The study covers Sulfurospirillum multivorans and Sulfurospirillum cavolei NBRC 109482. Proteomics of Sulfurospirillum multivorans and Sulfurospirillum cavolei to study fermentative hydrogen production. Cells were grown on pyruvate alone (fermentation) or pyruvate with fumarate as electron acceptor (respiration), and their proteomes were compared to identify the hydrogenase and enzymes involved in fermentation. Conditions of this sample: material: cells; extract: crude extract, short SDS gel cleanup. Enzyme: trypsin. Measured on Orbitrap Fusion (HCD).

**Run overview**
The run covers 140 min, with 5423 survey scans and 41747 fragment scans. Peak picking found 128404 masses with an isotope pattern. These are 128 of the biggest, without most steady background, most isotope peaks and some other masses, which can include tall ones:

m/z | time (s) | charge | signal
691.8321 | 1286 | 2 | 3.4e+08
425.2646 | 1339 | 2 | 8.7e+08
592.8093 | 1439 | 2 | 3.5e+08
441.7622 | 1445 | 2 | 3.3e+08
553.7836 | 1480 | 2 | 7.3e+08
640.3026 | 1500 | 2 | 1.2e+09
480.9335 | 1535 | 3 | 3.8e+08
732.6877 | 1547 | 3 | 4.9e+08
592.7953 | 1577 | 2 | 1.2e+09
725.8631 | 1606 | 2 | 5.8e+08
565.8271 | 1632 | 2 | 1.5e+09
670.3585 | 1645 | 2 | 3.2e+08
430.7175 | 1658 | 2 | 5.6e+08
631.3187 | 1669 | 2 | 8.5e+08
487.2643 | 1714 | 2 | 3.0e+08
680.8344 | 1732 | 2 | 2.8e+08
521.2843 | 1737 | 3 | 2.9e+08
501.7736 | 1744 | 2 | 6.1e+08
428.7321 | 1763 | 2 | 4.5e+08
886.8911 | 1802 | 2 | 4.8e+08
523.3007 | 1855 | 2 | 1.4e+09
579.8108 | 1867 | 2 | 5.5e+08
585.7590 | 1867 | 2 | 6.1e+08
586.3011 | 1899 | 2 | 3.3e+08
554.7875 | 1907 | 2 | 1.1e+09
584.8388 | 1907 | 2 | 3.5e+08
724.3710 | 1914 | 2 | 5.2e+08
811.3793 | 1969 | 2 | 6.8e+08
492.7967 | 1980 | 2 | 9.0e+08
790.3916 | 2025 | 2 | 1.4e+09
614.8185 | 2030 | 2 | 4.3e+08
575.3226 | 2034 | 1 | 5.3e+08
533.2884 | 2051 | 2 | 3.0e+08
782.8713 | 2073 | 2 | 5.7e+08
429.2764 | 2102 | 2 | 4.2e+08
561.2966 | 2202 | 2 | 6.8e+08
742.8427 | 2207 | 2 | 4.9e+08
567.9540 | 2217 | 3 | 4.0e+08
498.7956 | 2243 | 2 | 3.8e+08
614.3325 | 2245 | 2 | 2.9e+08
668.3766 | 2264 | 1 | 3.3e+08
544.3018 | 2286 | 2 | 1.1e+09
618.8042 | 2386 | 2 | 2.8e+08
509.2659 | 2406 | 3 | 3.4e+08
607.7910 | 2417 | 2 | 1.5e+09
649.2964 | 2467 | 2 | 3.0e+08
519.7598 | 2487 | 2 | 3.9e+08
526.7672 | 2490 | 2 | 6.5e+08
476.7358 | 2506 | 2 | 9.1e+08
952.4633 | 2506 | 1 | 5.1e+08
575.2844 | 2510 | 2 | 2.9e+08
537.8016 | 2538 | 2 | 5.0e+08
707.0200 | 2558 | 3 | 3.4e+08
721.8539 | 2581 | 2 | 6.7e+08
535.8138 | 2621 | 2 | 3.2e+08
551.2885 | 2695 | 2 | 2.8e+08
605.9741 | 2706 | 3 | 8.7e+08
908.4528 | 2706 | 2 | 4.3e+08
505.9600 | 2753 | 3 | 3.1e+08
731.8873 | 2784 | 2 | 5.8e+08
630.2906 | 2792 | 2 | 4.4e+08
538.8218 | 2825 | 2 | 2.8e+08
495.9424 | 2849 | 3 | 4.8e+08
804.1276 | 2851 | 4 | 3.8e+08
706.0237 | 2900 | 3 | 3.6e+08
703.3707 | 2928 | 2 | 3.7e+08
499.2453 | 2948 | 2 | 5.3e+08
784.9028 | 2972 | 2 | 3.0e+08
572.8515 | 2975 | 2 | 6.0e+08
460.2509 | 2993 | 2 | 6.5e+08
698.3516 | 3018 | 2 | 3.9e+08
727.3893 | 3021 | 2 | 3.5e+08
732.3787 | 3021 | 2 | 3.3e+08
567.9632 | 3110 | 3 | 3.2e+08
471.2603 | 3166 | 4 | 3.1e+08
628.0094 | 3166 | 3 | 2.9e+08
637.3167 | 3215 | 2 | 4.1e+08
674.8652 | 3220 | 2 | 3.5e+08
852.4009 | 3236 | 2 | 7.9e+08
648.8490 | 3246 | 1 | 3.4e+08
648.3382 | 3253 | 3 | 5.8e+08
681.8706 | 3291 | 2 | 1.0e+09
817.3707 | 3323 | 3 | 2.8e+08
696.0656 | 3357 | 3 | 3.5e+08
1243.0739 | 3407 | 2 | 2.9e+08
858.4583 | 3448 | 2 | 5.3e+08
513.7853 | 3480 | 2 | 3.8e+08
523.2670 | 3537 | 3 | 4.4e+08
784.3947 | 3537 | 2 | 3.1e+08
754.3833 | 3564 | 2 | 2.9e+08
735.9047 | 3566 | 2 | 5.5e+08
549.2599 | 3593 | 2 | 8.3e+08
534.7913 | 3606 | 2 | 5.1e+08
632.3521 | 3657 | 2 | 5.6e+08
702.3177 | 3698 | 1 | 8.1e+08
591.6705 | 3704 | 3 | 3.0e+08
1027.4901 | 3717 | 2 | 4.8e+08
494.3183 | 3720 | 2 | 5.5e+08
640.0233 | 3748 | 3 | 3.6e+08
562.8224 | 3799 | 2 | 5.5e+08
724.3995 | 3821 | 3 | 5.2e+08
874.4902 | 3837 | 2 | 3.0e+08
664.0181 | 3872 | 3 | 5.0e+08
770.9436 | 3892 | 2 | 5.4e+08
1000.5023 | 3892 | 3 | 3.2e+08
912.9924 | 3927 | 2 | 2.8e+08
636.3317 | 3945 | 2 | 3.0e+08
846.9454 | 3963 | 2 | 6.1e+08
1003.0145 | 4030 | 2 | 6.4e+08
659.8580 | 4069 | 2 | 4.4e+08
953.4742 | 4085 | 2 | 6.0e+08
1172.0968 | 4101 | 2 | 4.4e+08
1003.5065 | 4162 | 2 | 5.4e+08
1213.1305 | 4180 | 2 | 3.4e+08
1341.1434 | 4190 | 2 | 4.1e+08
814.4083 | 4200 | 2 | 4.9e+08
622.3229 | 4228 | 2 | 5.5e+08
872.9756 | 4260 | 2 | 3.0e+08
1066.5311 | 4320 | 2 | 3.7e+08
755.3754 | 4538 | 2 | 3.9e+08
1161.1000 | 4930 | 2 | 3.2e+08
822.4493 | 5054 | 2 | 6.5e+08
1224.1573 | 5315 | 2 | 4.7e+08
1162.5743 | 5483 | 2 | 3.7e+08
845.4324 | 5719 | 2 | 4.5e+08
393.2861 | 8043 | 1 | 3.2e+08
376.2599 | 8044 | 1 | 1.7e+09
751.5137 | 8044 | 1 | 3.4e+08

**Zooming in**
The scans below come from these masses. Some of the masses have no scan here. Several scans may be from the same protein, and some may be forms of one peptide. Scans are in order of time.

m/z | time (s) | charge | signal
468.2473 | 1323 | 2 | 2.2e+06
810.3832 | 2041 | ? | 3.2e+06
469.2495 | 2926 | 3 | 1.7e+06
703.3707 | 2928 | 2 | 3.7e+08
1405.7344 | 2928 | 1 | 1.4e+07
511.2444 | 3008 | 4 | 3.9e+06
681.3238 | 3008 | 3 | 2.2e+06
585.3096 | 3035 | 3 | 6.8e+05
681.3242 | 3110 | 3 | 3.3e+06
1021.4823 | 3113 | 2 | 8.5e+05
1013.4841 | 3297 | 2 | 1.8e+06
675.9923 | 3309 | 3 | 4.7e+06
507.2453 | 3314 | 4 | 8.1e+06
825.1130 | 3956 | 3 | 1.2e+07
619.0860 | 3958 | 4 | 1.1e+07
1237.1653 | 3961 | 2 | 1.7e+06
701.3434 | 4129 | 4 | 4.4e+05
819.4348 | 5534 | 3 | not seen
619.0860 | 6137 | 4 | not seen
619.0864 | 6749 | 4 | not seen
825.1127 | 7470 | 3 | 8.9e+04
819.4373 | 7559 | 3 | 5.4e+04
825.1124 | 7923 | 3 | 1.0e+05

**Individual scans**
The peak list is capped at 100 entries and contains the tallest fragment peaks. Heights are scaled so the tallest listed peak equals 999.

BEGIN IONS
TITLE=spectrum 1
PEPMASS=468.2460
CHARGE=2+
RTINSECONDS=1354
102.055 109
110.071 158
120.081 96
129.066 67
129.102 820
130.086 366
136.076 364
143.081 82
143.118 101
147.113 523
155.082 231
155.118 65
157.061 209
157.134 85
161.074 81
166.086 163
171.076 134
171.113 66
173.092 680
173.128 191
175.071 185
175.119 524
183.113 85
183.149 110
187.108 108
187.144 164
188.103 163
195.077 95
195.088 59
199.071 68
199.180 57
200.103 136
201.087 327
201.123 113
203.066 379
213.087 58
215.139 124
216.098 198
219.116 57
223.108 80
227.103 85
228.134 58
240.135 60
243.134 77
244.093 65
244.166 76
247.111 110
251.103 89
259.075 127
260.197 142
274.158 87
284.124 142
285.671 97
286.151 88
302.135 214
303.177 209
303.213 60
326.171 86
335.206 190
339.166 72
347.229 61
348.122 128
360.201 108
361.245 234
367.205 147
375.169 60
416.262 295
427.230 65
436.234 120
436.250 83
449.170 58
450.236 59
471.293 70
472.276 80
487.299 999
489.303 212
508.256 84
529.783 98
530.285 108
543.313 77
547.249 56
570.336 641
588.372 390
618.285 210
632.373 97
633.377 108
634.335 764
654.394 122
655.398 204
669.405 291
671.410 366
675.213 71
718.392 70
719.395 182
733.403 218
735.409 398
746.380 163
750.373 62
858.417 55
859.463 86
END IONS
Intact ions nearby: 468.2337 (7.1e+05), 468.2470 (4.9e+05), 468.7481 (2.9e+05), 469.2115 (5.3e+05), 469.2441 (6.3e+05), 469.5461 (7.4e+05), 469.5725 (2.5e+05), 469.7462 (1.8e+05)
Top candidate: AEM(ox)VQTLK
Confidence: confident
Other possibilities: nothing close
What each peak is:
* 102.055 = imm. E
* 129.102 = y1-H2O
* 130.086 = y1-NH3
* 147.113 = y1
* 173.092 = a2
* 201.087 = b2
* 260.197 = y2
* 284.124 = b3-CH4SO
* 348.122 = b3
* 361.245 = y3
* 375.169 = internal M(ox)VQ
* 436.250 = precursor-CH4SO²⁺
* 471.293 = y4-H2O
* 472.276 = y4-NH3
* 489.303 = y4
* 588.372 = y5
* 671.410 = y6-CH4SO
* 735.409 = y6
Looks chimeric with: NEVAQLKAENER (3+), giving y1 175.119, b2 244.093, y4 547.249, y5 618.285, y6 746.380, y7 859.463

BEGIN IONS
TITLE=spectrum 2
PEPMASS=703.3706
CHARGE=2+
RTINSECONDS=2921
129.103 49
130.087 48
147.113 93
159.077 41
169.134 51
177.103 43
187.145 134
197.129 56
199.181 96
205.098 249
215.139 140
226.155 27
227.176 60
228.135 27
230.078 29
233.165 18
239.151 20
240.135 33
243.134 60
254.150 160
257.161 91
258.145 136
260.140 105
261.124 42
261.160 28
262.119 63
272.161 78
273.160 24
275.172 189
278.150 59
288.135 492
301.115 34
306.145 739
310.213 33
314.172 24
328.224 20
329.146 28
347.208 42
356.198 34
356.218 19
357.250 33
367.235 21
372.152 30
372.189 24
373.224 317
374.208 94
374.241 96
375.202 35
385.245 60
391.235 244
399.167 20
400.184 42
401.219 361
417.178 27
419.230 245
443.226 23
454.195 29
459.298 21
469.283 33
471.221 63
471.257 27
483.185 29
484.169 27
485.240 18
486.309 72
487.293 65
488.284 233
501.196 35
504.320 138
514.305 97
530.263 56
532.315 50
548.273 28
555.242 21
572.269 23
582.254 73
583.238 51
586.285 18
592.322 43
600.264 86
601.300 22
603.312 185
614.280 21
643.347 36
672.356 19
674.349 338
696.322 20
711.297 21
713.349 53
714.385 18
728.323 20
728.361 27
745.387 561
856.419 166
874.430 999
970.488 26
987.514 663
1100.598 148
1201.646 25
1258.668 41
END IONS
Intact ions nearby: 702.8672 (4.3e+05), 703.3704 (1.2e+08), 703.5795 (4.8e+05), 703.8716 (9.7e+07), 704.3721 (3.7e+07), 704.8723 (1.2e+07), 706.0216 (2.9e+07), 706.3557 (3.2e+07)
Top candidate: FGTLIEAADNVQK
Confidence: confident
Other possibilities: nothing close
What each peak is:
* 129.103 = y1-H2O
* 130.087 = y1-NH3
* 147.113 = y1
* 159.077 = internal GT
* 177.103 = a2
* 187.145 = internal TL-CO
* 197.129 = internal TL-H2O
* 199.181 = internal LI-CO
* 205.098 = b2
* 215.139 = internal TL
* 227.176 = internal LI
* 228.135 = internal VQ
* 230.078 = internal DN
* 243.134 = internal IE
* 254.150 = internal GTL-H2O
* 257.161 = y2-H2O
* 258.145 = y2-NH3
* 272.161 = internal GTL
* 275.172 = y2
* 278.150 = a3
* 288.135 = b3-H2O
* 301.115 = internal ADN
* 306.145 = b3
* 310.213 = internal TLI-H2O
* 314.172 = internal IEA
* 328.224 = internal TLI
* 329.146 = internal DNV
* 356.218 = internal LIE
* 372.152 = internal AADN
* 374.241 = y3
* 385.245 = internal GTLI
* 391.235 = a4
* 400.184 = internal ADNV
* 401.219 = b4-H2O
* 419.230 = b4
* 471.257 = y4-NH3
* 488.284 = y4
* 504.320 = a5
* 514.305 = b5-H2O
* 532.315 = b5
* 586.285 = y5-NH3
* 592.322 = y11-H2O²⁺
* 603.312 = y5
* 643.347 = b6-H2O
* 674.349 = y6
* 714.385 = b7-H2O
* 728.361 = y7-NH3
* 745.387 = y7
* 856.419 = y8-H2O
* 874.430 = y8
* 970.488 = y9-NH3
* 987.514 = y9
* 1100.598 = y10
* 1201.646 = y11
* 1258.668 = y12

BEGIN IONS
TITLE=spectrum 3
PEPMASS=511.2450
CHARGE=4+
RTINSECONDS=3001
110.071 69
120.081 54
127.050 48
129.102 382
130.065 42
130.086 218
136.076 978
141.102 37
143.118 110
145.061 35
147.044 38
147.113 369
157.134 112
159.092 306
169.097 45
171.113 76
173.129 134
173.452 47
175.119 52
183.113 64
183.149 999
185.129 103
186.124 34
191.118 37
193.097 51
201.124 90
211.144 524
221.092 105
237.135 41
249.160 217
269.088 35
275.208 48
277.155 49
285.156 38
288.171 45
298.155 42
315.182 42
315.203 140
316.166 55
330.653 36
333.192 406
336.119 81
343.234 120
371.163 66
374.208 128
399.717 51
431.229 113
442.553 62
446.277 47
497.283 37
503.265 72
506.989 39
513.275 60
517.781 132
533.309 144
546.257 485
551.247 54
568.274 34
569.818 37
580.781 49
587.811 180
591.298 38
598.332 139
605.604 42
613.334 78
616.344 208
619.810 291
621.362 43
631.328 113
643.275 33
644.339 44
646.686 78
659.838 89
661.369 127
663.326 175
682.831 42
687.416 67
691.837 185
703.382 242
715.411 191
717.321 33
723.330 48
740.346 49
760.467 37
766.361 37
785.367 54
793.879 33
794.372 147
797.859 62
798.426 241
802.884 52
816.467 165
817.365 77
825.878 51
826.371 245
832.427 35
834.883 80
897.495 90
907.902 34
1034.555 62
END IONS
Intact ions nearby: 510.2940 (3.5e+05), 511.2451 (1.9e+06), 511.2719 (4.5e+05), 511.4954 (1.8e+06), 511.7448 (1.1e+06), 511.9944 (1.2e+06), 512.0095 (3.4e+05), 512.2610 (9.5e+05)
Top candidate: PLYGDNGSGM(ox)HVHQSIWK
Confidence: confident
Other possibilities: nothing close
What each peak is:
* 110.071 = imm. H
* 127.050 = internal GS-H2O
* 129.102 = y1-H2O
* 130.086 = y1-NH3
* 136.076 = imm. Y
* 145.061 = internal GS
* 147.113 = y1
* 159.092 = imm. W
* 173.129 = internal SI-CO
* 183.113 = internal SI-H2O
* 183.149 = a2
* 193.097 = internal YG-CO
* 201.124 = internal SI
* 211.144 = b2
* 221.092 = internal YG
* 237.135 = internal HV
* 249.160 = internal LY-CO
* 277.155 = internal LY
* 315.182 = y2-H2O
* 316.166 = y2-NH3
* 333.192 = y2
* 336.119 = internal YGD
* 374.208 = b3
* 399.717 = y6²⁺
* 431.229 = b4
* 442.553 = y11³⁺
* 446.277 = y3
* 506.989 = precursor-NH3⁴⁺
* 517.781 = y8²⁺
* 533.309 = y4
* 546.257 = b5
* 587.811 = y10-CH4SO²⁺
* 591.298 = y9²⁺
* 619.810 = y10²⁺
* 631.328 = y11-CH4SO²⁺
* 643.275 = b6-NH3
* 644.339 = y5-NH3
* 659.838 = y12-CH4SO²⁺
* 661.369 = y5
* 663.326 = y11²⁺
* 682.831 = y12-H2O²⁺
* 691.837 = y12²⁺
* 717.321 = b7
* 740.346 = y13-NH3²⁺
* 797.859 = y14-NH3²⁺
* 798.426 = y6
* 802.884 = y15-CH4SO²⁺
* 825.878 = y15-H2O²⁺
* 826.371 = y15-NH3²⁺
* 834.883 = y15²⁺
* 897.495 = y7
* 907.902 = y16-NH3²⁺
* 1034.555 = y8

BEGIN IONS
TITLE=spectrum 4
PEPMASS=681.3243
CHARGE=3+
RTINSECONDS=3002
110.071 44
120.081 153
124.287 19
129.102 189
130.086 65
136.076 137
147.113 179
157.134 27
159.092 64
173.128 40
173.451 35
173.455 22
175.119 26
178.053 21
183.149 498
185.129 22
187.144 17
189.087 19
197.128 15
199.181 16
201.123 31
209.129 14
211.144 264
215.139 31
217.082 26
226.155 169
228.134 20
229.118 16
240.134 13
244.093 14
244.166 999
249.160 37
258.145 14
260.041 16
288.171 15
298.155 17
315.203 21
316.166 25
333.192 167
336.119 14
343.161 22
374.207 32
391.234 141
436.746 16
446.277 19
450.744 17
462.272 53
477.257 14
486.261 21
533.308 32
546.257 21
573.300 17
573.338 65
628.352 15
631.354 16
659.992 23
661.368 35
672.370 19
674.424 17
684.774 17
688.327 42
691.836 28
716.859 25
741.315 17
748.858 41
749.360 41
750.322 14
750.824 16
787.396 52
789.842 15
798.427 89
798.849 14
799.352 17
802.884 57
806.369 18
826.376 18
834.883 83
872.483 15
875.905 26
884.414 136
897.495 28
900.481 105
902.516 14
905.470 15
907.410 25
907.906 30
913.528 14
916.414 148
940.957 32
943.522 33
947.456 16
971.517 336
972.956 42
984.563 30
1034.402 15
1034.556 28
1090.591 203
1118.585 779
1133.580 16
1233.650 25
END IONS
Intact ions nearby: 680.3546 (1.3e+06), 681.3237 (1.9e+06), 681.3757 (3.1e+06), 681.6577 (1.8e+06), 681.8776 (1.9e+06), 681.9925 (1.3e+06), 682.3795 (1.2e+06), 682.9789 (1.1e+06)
The same neutral mass as scan 3, at another charge and at about the same time. Shared peaks include scan 3's y3, y4, y5, y6, y7, y8, y12²⁺ and y15²⁺.
Top candidate: PLYGDNGSGM(ox)HVHQSIWK
Confidence: confident
Other possibilities: nothing close
What each peak is:
* 110.071 = imm. H
* 129.102 = y1-H2O
* 130.086 = y1-NH3
* 136.076 = imm. Y
* 147.113 = y1
* 159.092 = imm. W
* 183.149 = a2
* 211.144 = b2
* 316.166 = y2-NH3
* 333.192 = y2
* 336.119 = internal YGD
* 374.207 = b3
* 446.277 = y3
* 533.308 = y4
* 546.257 = b5
* 659.992 = precursor-CH4SO³⁺
* 661.368 = y5
* 691.836 = y12²⁺
* 716.859 = y13-CH4SO²⁺
* 748.858 = y13²⁺
* 749.360 = y13²⁺ isotope
* 789.842 = b15-H2O²⁺
* 798.427 = y6
* 798.849 = b15²⁺
* 799.352 = b15²⁺ isotope
* 802.884 = y15-CH4SO²⁺
* 806.369 = y14²⁺
* 826.376 = y15-NH3²⁺
* 834.883 = y15²⁺
* 884.414 = y16-CH4SO²⁺
* 897.495 = y7
* 907.410 = y16-H2O²⁺
* 907.906 = y16-NH3²⁺
* 916.414 = y16²⁺
* 940.957 = y17-CH4SO²⁺
* 972.956 = y17²⁺
* 1034.556 = y8

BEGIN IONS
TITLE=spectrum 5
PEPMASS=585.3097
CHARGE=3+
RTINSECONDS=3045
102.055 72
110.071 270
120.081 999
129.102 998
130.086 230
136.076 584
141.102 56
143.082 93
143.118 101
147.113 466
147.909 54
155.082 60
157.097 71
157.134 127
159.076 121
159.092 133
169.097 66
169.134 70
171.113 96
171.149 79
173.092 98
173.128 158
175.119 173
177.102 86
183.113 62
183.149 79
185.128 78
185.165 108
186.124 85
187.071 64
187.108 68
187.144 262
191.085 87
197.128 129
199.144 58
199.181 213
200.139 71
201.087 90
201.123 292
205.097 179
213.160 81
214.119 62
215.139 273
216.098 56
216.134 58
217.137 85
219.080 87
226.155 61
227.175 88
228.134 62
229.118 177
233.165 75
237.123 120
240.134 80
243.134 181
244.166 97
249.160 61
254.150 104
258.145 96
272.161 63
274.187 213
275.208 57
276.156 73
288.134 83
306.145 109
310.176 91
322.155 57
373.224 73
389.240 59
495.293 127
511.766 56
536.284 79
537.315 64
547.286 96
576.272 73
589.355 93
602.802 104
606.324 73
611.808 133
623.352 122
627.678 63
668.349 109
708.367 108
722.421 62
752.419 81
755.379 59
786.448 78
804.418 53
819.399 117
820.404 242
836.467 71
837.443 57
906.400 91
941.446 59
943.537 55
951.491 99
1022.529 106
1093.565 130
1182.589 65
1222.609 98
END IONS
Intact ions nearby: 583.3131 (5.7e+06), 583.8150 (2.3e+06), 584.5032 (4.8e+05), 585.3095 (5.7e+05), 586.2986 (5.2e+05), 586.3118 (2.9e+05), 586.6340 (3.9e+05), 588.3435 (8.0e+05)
Against scan 2, this peptide measures about 348.18 Da heavier. Shared peaks include scan 2's b2, b3 and y1. Moved by the same mass: scan 2's y2 to 623.352 (y4 here), y3 to 722.421 (y5 here), y4 to 836.467 (y6 here), y5 to 951.491 (y7 here), y6 to 1022.529 (y8 here).
Top candidate: FGTLIEAADNVQK(cam)YK
Confidence: probable
Other possibilities: nothing close
What each peak is:
* 102.055 = imm. E
* 120.081 = imm. F
* 129.102 = y1-H2O
* 130.086 = y1-NH3
* 136.076 = imm. Y
* 147.113 = y1
* 177.102 = a2
* 205.097 = b2
* 254.150 = internal GTL-H2O
* 272.161 = internal GTL
* 288.134 = b3-H2O
* 306.145 = b3
* 310.176 = y2
* 495.293 = y3
* 511.766 = y8²⁺
* 536.284 = y14³⁺
* 547.286 = y9²⁺
* 602.802 = y10-H2O²⁺
* 606.324 = y4-NH3
* 611.808 = y10²⁺
* 623.352 = y4
* 668.349 = y11²⁺
* 722.421 = y5
* 836.467 = y6
* 951.491 = y7
* 1022.529 = y8
* 1093.565 = y9
* 1222.609 = y10

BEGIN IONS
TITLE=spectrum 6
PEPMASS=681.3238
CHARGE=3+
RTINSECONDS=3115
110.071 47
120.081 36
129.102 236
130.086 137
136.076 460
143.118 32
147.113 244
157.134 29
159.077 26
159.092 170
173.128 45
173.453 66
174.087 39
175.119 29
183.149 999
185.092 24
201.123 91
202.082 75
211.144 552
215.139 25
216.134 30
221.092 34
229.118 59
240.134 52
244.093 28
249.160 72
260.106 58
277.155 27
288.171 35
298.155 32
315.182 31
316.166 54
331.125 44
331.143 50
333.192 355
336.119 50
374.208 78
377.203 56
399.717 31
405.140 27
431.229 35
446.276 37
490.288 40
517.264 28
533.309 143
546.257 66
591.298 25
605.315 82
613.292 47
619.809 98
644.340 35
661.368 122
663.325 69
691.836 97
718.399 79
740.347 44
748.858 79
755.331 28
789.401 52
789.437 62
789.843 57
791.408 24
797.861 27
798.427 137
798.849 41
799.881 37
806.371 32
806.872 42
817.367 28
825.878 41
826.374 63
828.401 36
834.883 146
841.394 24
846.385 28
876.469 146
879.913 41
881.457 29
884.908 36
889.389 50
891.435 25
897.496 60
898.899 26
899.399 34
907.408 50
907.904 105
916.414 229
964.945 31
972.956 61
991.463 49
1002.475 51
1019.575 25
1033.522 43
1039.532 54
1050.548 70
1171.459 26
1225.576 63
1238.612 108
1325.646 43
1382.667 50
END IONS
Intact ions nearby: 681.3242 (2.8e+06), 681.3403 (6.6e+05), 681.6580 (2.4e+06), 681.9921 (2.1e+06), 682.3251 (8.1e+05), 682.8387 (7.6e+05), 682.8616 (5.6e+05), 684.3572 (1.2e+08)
The same neutral mass as scan 3, at another charge, but 2 min later. A modification may sit on another residue here, which would move the fragments between the two sites. The peaks in common include scan 3's y6, y6²⁺, y7, y9²⁺, y10²⁺, y11²⁺, y12²⁺ and y15²⁺.
Top candidate: PLYGDNGSGMH(ox)VHQSIWK
Confidence: probable
Other possibilities: nothing close
What each peak is:
* 110.071 = imm. H
* 129.102 = y1-H2O
* 130.086 = y1-NH3
* 136.076 = imm. Y
* 147.113 = y1
* 159.092 = imm. W
* 173.128 = internal SI-CO
* 183.149 = a2
* 201.123 = internal SI
* 202.082 = internal GSG
* 211.144 = b2
* 221.092 = internal YG
* 249.160 = internal LY-CO
* 277.155 = internal LY
* 315.182 = y2-H2O
* 316.166 = y2-NH3
* 333.192 = y2
* 336.119 = internal YGD
* 374.208 = b3
* 399.717 = y6²⁺
* 431.229 = b4
* 446.276 = y3
* 517.264 = y8-NH3²⁺
* 533.309 = y4
* 546.257 = b5
* 591.298 = y9²⁺
* 619.809 = y10²⁺
* 644.340 = y5-NH3
* 661.368 = y5
* 663.325 = y11²⁺
* 691.836 = y12²⁺
* 740.347 = y13-NH3²⁺
* 748.858 = y13²⁺
* 755.331 = b14²⁺
* 789.843 = b15-H2O²⁺
* 797.861 = y14-NH3²⁺
* 798.427 = y6
* 798.849 = b15²⁺
* 806.371 = y14²⁺
* 806.872 = y14²⁺ isotope
* 825.878 = y15-H2O²⁺
* 826.374 = y15-NH3²⁺
* 834.883 = y15²⁺
* 846.385 = b16-H2O²⁺
* 897.496 = y7
* 907.408 = y16-H2O²⁺
* 907.904 = y16-NH3²⁺
* 916.414 = y16²⁺
* 972.956 = y17²⁺
* 1033.522 = y8-NH3
* 1050.548 = y8
* 1238.612 = y10
* 1325.646 = y11
* 1382.667 = y12

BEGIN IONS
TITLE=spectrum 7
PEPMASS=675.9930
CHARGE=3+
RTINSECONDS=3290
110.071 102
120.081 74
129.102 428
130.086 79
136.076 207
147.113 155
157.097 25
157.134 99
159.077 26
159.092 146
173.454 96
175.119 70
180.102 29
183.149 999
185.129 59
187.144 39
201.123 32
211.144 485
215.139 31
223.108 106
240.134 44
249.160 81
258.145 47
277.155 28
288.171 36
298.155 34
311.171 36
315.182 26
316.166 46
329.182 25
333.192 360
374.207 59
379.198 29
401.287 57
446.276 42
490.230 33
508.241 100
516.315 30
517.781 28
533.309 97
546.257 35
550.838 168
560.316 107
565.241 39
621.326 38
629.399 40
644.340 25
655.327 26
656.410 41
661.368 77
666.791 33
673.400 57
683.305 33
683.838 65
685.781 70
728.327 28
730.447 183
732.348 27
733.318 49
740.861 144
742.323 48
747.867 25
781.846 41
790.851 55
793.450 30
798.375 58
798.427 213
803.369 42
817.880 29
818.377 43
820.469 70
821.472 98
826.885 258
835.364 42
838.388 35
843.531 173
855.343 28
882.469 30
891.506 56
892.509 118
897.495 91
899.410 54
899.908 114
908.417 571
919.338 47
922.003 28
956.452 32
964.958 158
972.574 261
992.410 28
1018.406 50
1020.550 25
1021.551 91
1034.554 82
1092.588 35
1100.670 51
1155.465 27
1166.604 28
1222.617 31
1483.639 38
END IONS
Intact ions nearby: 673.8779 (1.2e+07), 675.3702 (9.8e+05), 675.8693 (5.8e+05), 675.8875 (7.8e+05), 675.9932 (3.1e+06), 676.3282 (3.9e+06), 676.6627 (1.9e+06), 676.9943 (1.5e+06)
Compared with scan 6, this peptide measures about 15.99 Da lighter. The peaks in common include scan 6's b5, y1, y2, y3, y4, y5, y6 and y7. Moved by the same mass, divided by the ion's charge: scan 6's b15²⁺ to 790.851, y8 to 1034.554, y10 to 1222.617, y11²⁺ to 655.327, y12²⁺ to 683.838.
Top candidate: PLYGDNGSGMHVHQSIWK
Confidence: confident
Other possibilities: nothing close
What each peak is:
* 110.071 = imm. H
* 129.102 = y1-H2O
* 130.086 = y1-NH3
* 136.076 = imm. Y
* 147.113 = y1
* 159.092 = imm. W
* 183.149 = a2
* 201.123 = internal SI
* 211.144 = b2
* 249.160 = internal LY-CO
* 277.155 = internal LY
* 311.171 = internal QSI-H2O
* 315.182 = y2-H2O
* 316.166 = y2-NH3
* 329.182 = internal QSI
* 333.192 = y2
* 374.207 = b3
* 446.276 = y3
* 517.781 = y8²⁺
* 533.309 = y4
* 546.257 = b5
* 565.241 = b11²⁺
* 644.340 = y5-NH3
* 655.327 = y11²⁺
* 661.368 = y5
* 683.305 = b13²⁺
* 683.838 = y12²⁺
* 732.348 = y13-NH3²⁺
* 740.861 = y13²⁺
* 781.846 = b15-H2O²⁺
* 790.851 = b15²⁺
* 798.375 = y14²⁺
* 798.427 = y6
* 817.880 = y15-H2O²⁺
* 818.377 = y15-NH3²⁺
* 826.885 = y15²⁺
* 838.388 = b16-H2O²⁺
* 897.495 = y7
* 899.410 = y16-H2O²⁺
* 899.908 = y16-NH3²⁺
* 908.417 = y16²⁺
* 956.452 = y17-NH3²⁺
* 964.958 = y17²⁺
* 992.410 = b10
* 1034.554 = y8
* 1222.617 = y10

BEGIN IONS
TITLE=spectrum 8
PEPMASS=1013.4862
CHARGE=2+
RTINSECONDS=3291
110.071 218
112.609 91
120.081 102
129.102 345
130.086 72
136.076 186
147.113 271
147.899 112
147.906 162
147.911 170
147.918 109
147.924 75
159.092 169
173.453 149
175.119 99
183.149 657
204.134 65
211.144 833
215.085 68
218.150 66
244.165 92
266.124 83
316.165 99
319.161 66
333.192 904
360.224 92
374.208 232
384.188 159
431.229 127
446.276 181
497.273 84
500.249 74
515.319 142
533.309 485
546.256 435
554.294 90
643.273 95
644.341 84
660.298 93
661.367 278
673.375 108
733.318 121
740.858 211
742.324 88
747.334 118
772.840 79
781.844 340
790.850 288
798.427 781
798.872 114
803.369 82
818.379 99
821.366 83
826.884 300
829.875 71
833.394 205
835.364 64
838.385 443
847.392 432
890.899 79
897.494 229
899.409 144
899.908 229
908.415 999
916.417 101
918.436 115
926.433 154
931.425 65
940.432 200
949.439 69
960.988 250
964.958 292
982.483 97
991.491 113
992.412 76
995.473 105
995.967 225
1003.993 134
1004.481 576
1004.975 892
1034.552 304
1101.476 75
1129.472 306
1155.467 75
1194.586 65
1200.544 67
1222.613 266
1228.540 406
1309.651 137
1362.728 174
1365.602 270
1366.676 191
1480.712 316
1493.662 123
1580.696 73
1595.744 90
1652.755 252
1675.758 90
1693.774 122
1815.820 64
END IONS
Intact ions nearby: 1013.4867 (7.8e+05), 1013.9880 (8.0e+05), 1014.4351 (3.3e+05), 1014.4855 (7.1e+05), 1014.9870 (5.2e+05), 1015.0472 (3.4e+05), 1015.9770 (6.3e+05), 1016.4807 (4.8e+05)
The same neutral mass as scan 7, in a different charge state and at about the same time. Shared peaks include scan 7's y6, y7, y8, y10, y13²⁺, y15²⁺, y16²⁺ and y17²⁺.
Top candidate: PLYGDNGSGMHVHQSIWK
Confidence: confident
Other possibilities: nothing close
What each peak is:
* 110.071 = imm. H
* 129.102 = y1-H2O
* 130.086 = y1-NH3
* 136.076 = imm. Y
* 147.113 = y1
* 159.092 = imm. W
* 183.149 = a2
* 211.144 = b2
* 266.124 = internal HQ
* 316.165 = y2-NH3
* 333.192 = y2
* 374.208 = b3
* 431.229 = b4
* 446.276 = y3
* 533.309 = y4
* 546.256 = b5
* 643.273 = b6-NH3
* 644.341 = y5-NH3
* 660.298 = b6
* 661.367 = y5
* 740.858 = y13²⁺
* 747.334 = b14²⁺
* 781.844 = b15-H2O²⁺
* 790.850 = b15²⁺
* 798.427 = y6
* 826.884 = y15²⁺
* 838.385 = b16-H2O²⁺
* 847.392 = b16²⁺
* 897.494 = y7
* 899.409 = y16-H2O²⁺
* 899.908 = y16-NH3²⁺
* 908.415 = y16²⁺
* 931.425 = b17-H2O²⁺
* 940.432 = b17²⁺
* 964.958 = y17²⁺
* 992.412 = b10
* 1004.481 = precursor-H2O²⁺
* 1004.975 = precursor-NH3²⁺
* 1034.552 = y8
* 1101.476 = a11
* 1129.472 = b11
* 1200.544 = a12
* 1222.613 = y10
* 1228.540 = b12
* 1309.651 = y11
* 1365.602 = b13
* 1366.676 = y12
* 1480.712 = y13
* 1493.662 = b14
* 1580.696 = b15
* 1595.744 = y14
* 1652.755 = y15
* 1675.758 = b16-H2O
* 1693.774 = b16
* 1815.820 = y16

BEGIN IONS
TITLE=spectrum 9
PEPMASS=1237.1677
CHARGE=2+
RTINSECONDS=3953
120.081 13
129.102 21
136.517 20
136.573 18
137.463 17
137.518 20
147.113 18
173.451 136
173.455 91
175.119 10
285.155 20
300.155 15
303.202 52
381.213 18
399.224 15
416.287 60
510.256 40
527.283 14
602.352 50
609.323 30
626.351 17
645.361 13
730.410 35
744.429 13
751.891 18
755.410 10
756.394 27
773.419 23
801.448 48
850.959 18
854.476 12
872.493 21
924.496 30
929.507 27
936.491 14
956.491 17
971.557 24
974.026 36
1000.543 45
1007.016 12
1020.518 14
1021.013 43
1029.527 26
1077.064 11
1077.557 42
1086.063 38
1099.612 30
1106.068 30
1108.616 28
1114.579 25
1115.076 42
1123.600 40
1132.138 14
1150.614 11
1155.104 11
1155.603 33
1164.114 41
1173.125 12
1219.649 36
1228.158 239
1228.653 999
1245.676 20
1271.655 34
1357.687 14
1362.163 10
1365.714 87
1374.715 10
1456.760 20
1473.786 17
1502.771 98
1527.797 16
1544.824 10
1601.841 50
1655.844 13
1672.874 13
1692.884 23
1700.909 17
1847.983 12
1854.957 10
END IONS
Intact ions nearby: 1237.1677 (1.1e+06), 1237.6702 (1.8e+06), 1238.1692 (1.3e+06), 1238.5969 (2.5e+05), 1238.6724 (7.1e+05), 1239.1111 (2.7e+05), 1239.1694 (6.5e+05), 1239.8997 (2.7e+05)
Top candidate: QVGLEVFVVHHEVAQAQGEIGVK
Confidence: confident
Other possibilities: nothing close
What each peak is:
* 120.081 = imm. F
* 129.102 = y1-H2O
* 147.113 = y1
* 285.155 = b3
* 300.155 = internal GLE
* 303.202 = y3
* 381.213 = b4-NH3
* 399.224 = internal VGLE
* 416.287 = y4
* 510.256 = b5-NH3
* 527.283 = b5
* 602.352 = y6
* 609.323 = b6-NH3
* 626.351 = b6
* 730.410 = y7
* 751.891 = y14²⁺
* 755.410 = b7-H2O
* 756.394 = b7-NH3
* 773.419 = b7
* 801.448 = y8
* 850.959 = y16²⁺
* 854.476 = b8-H2O
* 872.493 = b8
* 924.496 = y17²⁺
* 929.507 = y9
* 936.491 = b17²⁺
* 956.491 = b18-NH3²⁺
* 971.557 = b9
* 974.026 = y18²⁺
* 1000.543 = y10
* 1020.518 = b19-H2O²⁺
* 1021.013 = b19-NH3²⁺
* 1029.527 = b19²⁺
* 1077.064 = b20-H2O²⁺
* 1077.557 = b20-NH3²⁺
* 1086.063 = b20²⁺
* 1099.612 = y11
* 1106.068 = b21-NH3²⁺
* 1108.616 = b10
* 1114.579 = b21²⁺
* 1115.076 = b21²⁺ isotope
* 1123.600 = y21²⁺
* 1155.104 = b22-H2O²⁺
* 1155.603 = b22-NH3²⁺
* 1164.114 = b22²⁺
* 1173.125 = y22²⁺
* 1228.158 = precursor-H2O²⁺
* 1228.653 = y12
* 1245.676 = b11
* 1357.687 = b12-NH3
* 1365.714 = y13
* 1374.715 = b12
* 1456.760 = b13-NH3
* 1473.786 = b13
* 1502.771 = y14
* 1527.797 = b14-NH3
* 1544.824 = b14
* 1601.841 = y15
* 1655.844 = b15-NH3
* 1672.874 = b15
* 1700.909 = y16
* 1847.983 = y17
* 1854.957 = b17-NH3

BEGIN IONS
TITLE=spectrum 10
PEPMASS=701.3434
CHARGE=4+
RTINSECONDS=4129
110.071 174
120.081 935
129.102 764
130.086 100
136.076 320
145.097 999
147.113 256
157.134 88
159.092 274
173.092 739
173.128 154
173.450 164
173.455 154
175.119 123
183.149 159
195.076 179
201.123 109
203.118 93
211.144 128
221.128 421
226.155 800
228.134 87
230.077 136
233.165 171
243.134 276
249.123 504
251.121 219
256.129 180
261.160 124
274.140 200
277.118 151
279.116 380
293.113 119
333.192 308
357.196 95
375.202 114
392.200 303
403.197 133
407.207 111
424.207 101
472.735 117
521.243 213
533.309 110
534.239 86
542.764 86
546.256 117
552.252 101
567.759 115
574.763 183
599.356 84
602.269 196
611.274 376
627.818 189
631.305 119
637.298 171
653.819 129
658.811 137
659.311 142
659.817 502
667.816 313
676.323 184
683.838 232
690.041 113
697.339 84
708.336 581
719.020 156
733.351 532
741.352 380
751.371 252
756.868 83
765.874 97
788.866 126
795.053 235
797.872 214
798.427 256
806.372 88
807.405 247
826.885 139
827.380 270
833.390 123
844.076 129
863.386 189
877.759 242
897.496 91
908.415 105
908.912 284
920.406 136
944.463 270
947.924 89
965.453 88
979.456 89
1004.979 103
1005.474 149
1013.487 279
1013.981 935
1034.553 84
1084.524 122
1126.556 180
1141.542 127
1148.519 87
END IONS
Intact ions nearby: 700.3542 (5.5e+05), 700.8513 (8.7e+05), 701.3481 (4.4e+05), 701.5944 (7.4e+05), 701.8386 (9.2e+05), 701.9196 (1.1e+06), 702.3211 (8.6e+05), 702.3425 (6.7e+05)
Against scan 8, the neutral mass is about 776.39 Da heavier. The peaks in common include scan 8's y1, y2, y4, y6, y7, y8, y15²⁺ and y16²⁺.
Top candidate: TATFMPKPLYGDNGSGMHVHQSIWK
Confidence: confident
Other possibilities: nothing close
What each peak is:
* 110.071 = imm. H
* 120.081 = imm. F
* 129.102 = y1-H2O
* 130.086 = y1-NH3
* 136.076 = imm. Y
* 145.097 = a2
* 147.113 = y1
* 159.092 = imm. W
* 173.092 = b2
* 256.129 = b3-H2O
* 274.140 = b3
* 333.192 = y2
* 357.196 = internal MPK
* 403.197 = b4-H2O
* 533.309 = y4
* 534.239 = b5-H2O
* 546.256 = internal PLYGD
* 552.252 = b5
* 599.356 = internal PKPLY
* 683.838 = y12²⁺
* 798.427 = y6
* 826.885 = y15²⁺
* 827.380 = y15²⁺ isotope
* 897.496 = y7
* 908.415 = y16²⁺
* 1004.979 = y18-NH3²⁺
* 1005.474 = y18-NH3²⁺ isotope
* 1013.487 = y18²⁺
* 1034.553 = y8

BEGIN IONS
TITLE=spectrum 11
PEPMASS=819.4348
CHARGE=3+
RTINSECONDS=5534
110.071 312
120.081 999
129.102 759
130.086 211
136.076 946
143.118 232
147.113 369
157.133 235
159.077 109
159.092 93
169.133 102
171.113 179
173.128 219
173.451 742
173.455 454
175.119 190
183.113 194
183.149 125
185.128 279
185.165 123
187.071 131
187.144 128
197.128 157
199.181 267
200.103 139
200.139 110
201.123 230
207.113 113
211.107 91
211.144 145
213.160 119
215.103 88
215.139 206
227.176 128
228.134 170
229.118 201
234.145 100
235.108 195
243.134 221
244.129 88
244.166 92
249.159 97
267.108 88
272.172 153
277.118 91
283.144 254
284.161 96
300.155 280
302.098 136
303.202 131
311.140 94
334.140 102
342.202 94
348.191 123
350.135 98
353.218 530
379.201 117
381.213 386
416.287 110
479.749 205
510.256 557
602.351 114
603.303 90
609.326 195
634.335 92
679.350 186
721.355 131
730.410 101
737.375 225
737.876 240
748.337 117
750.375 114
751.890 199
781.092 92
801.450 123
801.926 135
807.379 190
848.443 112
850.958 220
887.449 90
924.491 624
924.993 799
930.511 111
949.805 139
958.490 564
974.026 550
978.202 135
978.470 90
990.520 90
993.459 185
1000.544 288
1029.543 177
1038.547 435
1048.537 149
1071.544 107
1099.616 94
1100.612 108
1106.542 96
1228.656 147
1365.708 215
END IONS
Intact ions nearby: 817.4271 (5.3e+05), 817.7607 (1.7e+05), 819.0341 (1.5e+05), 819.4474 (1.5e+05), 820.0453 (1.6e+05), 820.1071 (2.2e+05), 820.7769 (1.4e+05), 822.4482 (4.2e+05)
Compared with scan 9, the neutral mass is about 17.04 Da lighter. The peaks in common include scan 9's y8, y10, y11, y13, y14²⁺, y16²⁺, y17²⁺ and y18²⁺. Shifted by that mass: that scan's b5 to 510.256, b6 to 609.326, b11 to 1228.656.
Top candidate: (pyro)-QVGLEVFVVHHEVAQAQGEIGVK
Confidence: confident
Other possibilities: nothing close
What each peak is:
* 110.071 = imm. H
* 120.081 = imm. F
* 129.102 = y1-H2O
* 130.086 = y1-NH3
* 147.113 = y1
* 183.113 = a2
* 211.107 = b2
* 300.155 = internal GLE
* 303.202 = y3
* 342.202 = internal LEV
* 353.218 = a4
* 381.213 = b4
* 416.287 = y4
* 510.256 = b5
* 602.351 = y6
* 609.326 = b6
* 679.350 = b12²⁺
* 730.410 = y7
* 751.890 = y14²⁺
* 801.450 = y8
* 850.958 = y16²⁺
* 924.491 = y17²⁺
* 924.993 = y17²⁺ isotope
* 974.026 = y18²⁺
* 1000.544 = y10
* 1029.543 = y19-H2O²⁺
* 1038.547 = y19²⁺
* 1099.616 = y11
* 1100.612 = y11 isotope
* 1228.656 = b11
* 1365.708 = y13
Looks chimeric with: SFLALLWNGLSM(ox)NR (2+), giving y1 175.119, b2 235.108, b3 348.191, y7 807.379, y8 993.459, y9 1106.542

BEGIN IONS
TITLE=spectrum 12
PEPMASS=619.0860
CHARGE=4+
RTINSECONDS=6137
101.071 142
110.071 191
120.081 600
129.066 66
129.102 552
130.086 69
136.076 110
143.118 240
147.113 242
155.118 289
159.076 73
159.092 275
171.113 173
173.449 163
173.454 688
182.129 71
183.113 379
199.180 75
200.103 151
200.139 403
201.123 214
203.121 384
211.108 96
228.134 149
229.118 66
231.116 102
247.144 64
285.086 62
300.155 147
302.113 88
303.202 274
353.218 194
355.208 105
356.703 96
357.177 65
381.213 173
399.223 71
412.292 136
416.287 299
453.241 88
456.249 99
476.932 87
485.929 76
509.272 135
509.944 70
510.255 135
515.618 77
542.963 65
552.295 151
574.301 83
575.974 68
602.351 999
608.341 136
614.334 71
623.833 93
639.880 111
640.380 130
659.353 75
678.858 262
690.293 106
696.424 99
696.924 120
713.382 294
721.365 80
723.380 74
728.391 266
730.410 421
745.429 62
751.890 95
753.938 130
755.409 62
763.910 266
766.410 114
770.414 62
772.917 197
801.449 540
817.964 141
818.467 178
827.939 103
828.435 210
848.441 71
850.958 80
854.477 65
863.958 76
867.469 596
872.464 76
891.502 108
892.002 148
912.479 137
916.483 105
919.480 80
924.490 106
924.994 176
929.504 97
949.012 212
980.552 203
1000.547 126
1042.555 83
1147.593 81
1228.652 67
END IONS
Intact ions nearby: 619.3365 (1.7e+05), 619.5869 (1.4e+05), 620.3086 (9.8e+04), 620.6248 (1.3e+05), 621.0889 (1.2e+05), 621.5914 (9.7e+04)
Same neutral mass as scan 9, at another charge, but 36 min later. Shared peaks include scan 9's y7, y8, y9, y10, y12, y14²⁺, y16²⁺ and y17²⁺.
Top candidate: QVGLEVFVVHHEVAQAQGEIGVK
Confidence: confident
Other possibilities: nothing close
What each peak is:
* 101.071 = a1
* 110.071 = imm. H
* 120.081 = imm. F
* 129.102 = y1-H2O
* 130.086 = y1-NH3
* 143.118 = internal GL-CO
* 147.113 = y1
* 171.113 = internal GL
* 200.103 = internal AQ
* 200.139 = a2
* 201.123 = internal EV-CO
* 211.108 = b2-NH3
* 228.134 = b2
* 229.118 = internal EV
* 247.144 = internal VF
* 300.155 = internal GLE
* 303.202 = y3
* 356.703 = y7-H2O²⁺
* 357.177 = internal GEIG
* 381.213 = b4-NH3
* 399.223 = internal VGLE
* 416.287 = y4
* 456.249 = y9-H2O²⁺
* 509.272 = b5-H2O
* 510.255 = b5-NH3
* 515.618 = b14³⁺
* 602.351 = y6
* 608.341 = b6-H2O
* 614.334 = b11-H2O²⁺
* 678.858 = b12-H2O²⁺
* 713.382 = y7-NH3
* 728.391 = b13-H2O²⁺
* 730.410 = y7
* 751.890 = y14²⁺
* 755.409 = b7-H2O
* 763.910 = b14-H2O²⁺
* 772.917 = b14²⁺
* 801.449 = y8
* 827.939 = b15-H2O²⁺
* 828.435 = b15-NH3²⁺
* 850.958 = y16²⁺
* 854.477 = b8-H2O
* 872.464 = b16²⁺
* 912.479 = y9-NH3
* 924.490 = y17²⁺
* 924.994 = y17²⁺ isotope
* 929.504 = y9
* 1000.547 = y10
* 1228.652 = y12

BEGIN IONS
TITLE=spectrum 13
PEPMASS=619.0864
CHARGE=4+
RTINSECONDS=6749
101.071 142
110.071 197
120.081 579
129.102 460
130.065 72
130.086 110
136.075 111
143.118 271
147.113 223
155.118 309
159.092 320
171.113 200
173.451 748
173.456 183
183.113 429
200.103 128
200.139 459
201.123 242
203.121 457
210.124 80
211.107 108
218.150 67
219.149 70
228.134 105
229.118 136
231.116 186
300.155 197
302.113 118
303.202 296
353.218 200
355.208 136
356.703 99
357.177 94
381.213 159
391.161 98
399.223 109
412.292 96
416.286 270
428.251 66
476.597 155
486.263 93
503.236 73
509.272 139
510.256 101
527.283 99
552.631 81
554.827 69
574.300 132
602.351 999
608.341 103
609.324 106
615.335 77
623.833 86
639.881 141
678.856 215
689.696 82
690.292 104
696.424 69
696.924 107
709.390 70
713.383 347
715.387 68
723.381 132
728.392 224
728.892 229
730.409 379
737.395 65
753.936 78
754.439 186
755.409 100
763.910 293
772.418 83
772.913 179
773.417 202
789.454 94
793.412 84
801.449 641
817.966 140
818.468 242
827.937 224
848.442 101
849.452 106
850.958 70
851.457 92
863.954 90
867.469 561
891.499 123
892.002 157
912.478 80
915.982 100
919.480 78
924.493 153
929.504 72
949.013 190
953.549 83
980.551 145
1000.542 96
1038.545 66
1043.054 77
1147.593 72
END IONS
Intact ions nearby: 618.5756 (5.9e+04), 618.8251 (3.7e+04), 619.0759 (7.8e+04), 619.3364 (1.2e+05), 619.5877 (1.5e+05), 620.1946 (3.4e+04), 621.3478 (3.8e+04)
Same precursor as scan 12, but 10 min later. Shared peaks include that scan's y4, y6, y7, y8, y9, y10, y16²⁺ and y17²⁺.
Top candidate: QVGLEVFVVHHEVAQAQGEIGVK
Confidence: confident
Other possibilities: nothing close
What each peak is:
* 101.071 = a1
* 110.071 = imm. H
* 120.081 = imm. F
* 129.102 = y1-H2O
* 130.086 = y1-NH3
* 143.118 = internal GL-CO
* 147.113 = y1
* 171.113 = internal GL
* 200.103 = internal AQ
* 200.139 = a2
* 201.123 = internal EV-CO
* 210.124 = b2-H2O
* 211.107 = b2-NH3
* 228.134 = b2
* 229.118 = internal EV
* 300.155 = internal GLE
* 303.202 = y3
* 356.703 = y7-H2O²⁺
* 357.177 = internal GEIG
* 381.213 = b4-NH3
* 399.223 = internal VGLE
* 416.286 = y4
* 503.236 = internal VHHE
* 509.272 = b5-H2O
* 510.256 = b5-NH3
* 527.283 = b5
* 602.351 = y6
* 608.341 = b6-H2O
* 609.324 = b6-NH3
* 678.856 = b12-H2O²⁺
* 713.383 = y7-NH3
* 728.392 = b13-H2O²⁺
* 728.892 = b13-H2O²⁺ isotope
* 730.409 = y7
* 737.395 = b13²⁺
* 755.409 = b7-H2O
* 763.910 = b14-H2O²⁺
* 772.913 = b14²⁺
* 773.417 = b7
* 801.449 = y8
* 827.937 = b15-H2O²⁺
* 850.958 = y16²⁺
* 851.457 = y16²⁺ isotope
* 863.954 = b16-NH3²⁺
* 912.478 = y9-NH3
* 915.982 = y17-NH3²⁺
* 924.493 = y17²⁺
* 929.504 = y9
* 953.549 = b9-H2O
* 1000.542 = y10
* 1038.545 = y19²⁺

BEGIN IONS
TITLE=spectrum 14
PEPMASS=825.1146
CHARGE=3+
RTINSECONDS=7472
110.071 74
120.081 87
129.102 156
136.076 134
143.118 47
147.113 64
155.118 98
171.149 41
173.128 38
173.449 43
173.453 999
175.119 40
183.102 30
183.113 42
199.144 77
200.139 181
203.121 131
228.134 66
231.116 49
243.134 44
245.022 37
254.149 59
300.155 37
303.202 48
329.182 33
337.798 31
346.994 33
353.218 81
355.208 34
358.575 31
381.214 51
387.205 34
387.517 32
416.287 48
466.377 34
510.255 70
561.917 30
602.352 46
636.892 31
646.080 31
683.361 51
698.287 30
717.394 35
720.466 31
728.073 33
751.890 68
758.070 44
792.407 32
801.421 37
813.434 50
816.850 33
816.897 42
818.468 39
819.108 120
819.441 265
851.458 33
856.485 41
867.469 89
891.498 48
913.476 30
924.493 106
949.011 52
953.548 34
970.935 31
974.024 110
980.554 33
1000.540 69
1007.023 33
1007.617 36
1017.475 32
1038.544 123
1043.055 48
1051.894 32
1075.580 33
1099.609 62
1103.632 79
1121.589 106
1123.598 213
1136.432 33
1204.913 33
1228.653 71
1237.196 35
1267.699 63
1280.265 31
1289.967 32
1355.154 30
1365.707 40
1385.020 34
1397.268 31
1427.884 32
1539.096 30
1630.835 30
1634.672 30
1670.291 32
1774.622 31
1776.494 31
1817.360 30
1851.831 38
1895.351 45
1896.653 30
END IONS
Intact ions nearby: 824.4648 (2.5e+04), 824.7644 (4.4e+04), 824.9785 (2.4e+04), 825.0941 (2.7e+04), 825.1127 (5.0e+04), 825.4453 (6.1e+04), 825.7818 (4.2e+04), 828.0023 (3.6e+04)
The same neutral mass as scan 9, in a different charge state, but 59 min later. The peaks in common include scan 9's y10, y11, y12, y13, y14²⁺, y17²⁺, y18²⁺ and y21²⁺.
Top candidate: QVGLEVFVVHHEVAQAQGEIGVK
Confidence: confident
Other possibilities: nothing close
What each peak is:
* 110.071 = imm. H
* 120.081 = imm. F
* 129.102 = y1-H2O
* 147.113 = y1
* 200.139 = a2
* 228.134 = b2
* 300.155 = internal GLE
* 303.202 = y3
* 381.214 = b4-NH3
* 416.287 = y4
* 510.255 = b5-NH3
* 602.352 = y6
* 683.361 = y13²⁺
* 751.890 = y14²⁺
* 801.421 = y15²⁺
* 819.108 = precursor-H2O³⁺
* 819.441 = precursor-NH3³⁺
* 924.493 = y17²⁺
* 953.548 = b9-H2O
* 974.024 = y18²⁺
* 1000.540 = y10
* 1038.544 = y19²⁺
* 1099.609 = y11
* 1123.598 = y21²⁺
* 1228.653 = y12
* 1365.707 = y13

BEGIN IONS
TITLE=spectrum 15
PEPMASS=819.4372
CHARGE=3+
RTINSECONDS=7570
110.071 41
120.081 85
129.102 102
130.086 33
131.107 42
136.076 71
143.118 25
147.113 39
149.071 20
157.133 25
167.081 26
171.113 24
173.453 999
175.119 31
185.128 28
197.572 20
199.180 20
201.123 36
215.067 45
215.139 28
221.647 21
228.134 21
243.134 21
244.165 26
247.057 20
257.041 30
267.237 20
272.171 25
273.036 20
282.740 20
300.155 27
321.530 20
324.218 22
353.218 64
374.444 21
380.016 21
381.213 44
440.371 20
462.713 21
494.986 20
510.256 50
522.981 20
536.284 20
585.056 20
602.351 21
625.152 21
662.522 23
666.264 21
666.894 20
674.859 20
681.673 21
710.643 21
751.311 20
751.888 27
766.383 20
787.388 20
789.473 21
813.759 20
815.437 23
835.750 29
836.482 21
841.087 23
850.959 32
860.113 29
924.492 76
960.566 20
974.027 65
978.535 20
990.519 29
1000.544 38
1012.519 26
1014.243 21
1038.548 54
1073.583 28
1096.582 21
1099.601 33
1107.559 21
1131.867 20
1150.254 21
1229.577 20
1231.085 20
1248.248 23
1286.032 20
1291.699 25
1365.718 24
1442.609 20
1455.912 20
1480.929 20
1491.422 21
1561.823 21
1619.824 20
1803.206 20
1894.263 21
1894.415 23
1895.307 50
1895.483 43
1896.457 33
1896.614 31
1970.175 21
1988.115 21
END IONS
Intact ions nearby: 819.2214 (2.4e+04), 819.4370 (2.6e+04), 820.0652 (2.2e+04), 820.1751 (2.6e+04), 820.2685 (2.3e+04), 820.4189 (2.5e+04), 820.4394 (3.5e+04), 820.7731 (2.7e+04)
Same precursor as scan 11, but 34 min later. Recurring here: that scan's y10, y11, y13, y14²⁺, y16²⁺, y17²⁺, y18²⁺ and y19²⁺.
Top candidate: (pyro)-QVGLEVFVVHHEVAQAQGEIGVK
Confidence: probable
Other possibilities: nothing close
What each peak is:
* 110.071 = imm. H
* 120.081 = imm. F
* 129.102 = y1-H2O
* 130.086 = y1-NH3
* 147.113 = y1
* 353.218 = a4
* 381.213 = b4
* 510.256 = b5
* 602.351 = y6
* 751.888 = y14²⁺
* 813.759 = precursor-NH3³⁺
* 850.959 = y16²⁺
* 924.492 = y17²⁺
* 974.027 = y18²⁺
* 1000.544 = y10
* 1038.548 = y19²⁺
* 1073.583 = b10-H2O
* 1099.601 = y11
* 1365.718 = y13

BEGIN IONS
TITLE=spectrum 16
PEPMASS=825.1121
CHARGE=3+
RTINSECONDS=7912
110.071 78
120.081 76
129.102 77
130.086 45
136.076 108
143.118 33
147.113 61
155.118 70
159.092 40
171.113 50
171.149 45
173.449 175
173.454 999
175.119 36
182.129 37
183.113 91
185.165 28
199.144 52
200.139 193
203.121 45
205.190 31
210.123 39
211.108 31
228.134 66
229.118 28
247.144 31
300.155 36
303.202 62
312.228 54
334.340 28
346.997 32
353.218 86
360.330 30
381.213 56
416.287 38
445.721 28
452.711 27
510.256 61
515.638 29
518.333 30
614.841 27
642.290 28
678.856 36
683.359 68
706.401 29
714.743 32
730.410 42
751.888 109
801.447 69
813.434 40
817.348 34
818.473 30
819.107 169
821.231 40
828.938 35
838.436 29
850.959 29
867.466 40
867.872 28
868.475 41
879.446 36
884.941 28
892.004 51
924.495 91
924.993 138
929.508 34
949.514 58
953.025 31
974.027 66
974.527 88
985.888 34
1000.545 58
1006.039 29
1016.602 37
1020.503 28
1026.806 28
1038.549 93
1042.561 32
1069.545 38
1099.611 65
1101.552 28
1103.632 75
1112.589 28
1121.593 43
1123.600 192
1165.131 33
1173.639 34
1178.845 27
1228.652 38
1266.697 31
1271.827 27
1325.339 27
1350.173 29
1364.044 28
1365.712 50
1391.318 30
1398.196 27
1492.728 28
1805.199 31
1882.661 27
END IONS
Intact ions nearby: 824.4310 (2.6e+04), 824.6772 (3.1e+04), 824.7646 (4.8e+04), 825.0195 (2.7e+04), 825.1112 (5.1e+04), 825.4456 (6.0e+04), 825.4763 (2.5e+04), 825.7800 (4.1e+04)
Same neutral mass as scan 12, in a different charge state, but 30 min later. The peaks in common include scan 12's y7, y8, y9, y10, y12, y14²⁺, y16²⁺ and y17²⁺.
Top candidate: QVGLEVFVVHHEVAQAQGEIGVK
Confidence: confident
Other possibilities: nothing close
What each peak is:
* 110.071 = imm. H
* 120.081 = imm. F
* 129.102 = y1-H2O
* 130.086 = y1-NH3
* 147.113 = y1
* 200.139 = a2
* 210.123 = b2-H2O
* 211.108 = b2-NH3
* 228.134 = b2
* 300.155 = internal GLE
* 303.202 = y3
* 381.213 = b4-NH3
* 416.287 = y4
* 510.256 = b5-NH3
* 678.856 = b12-H2O²⁺
* 683.359 = y13²⁺
* 730.410 = y7
* 751.888 = y14²⁺
* 801.447 = y8
* 819.107 = precursor-H2O³⁺
* 850.959 = y16²⁺
* 924.495 = y17²⁺
* 924.993 = y17²⁺ isotope
* 929.508 = y9
* 974.027 = y18²⁺
* 974.527 = y18²⁺ isotope
* 1000.545 = y10
* 1038.549 = y19²⁺
* 1099.611 = y11
* 1123.600 = y21²⁺
* 1228.652 = y12
* 1365.712 = y13

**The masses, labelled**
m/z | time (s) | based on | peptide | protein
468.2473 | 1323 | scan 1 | AEM(ox)VQTLK | glnA
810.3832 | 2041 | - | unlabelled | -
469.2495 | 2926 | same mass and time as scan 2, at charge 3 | FGTLIEAADNVQK | glnA
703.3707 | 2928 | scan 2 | FGTLIEAADNVQK | glnA
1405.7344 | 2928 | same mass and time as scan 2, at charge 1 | FGTLIEAADNVQK | glnA
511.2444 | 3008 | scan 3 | PLYGDNGSGM(ox)HVHQSIWK | glnA
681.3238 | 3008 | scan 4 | PLYGDNGSGM(ox)HVHQSIWK | glnA
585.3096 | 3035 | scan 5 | FGTLIEAADNVQK(cam)YK | glnA
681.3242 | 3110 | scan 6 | PLYGDNGSGMH(ox)VHQSIWK | glnA
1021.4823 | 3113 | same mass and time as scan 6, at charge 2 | PLYGDNGSGMH(ox)VHQSIWK | glnA
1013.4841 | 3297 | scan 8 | PLYGDNGSGMHVHQSIWK | glnA
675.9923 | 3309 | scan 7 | PLYGDNGSGMHVHQSIWK | glnA
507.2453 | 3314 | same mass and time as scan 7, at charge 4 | PLYGDNGSGMHVHQSIWK | glnA
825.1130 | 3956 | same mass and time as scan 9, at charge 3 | QVGLEVFVVHHEVAQAQGEIGVK | glnA
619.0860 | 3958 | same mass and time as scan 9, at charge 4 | QVGLEVFVVHHEVAQAQGEIGVK | glnA
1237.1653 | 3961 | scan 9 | QVGLEVFVVHHEVAQAQGEIGVK | glnA
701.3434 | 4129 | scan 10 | TATFMPKPLYGDNGSGMHVHQSIWK | glnA
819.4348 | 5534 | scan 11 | (pyro)-QVGLEVFVVHHEVAQAQGEIGVK | glnA
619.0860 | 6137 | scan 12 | QVGLEVFVVHHEVAQAQGEIGVK | glnA
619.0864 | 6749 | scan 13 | QVGLEVFVVHHEVAQAQGEIGVK | glnA
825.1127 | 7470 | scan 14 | QVGLEVFVVHHEVAQAQGEIGVK | glnA
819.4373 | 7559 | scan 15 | (pyro)-QVGLEVFVVHHEVAQAQGEIGVK | glnA
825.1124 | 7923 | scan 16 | QVGLEVFVVHHEVAQAQGEIGVK | glnA

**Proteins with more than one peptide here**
- Scans 1, 2, 3, 4, 5, 6, 7, 8, 9, 10, 11, 12, 13, 14, 15 and 16: 6 peptides of Glutamine synthetase (glnA, A0AA86E056). These scans cover residues 200-245 and 258-282 of its 476 residues.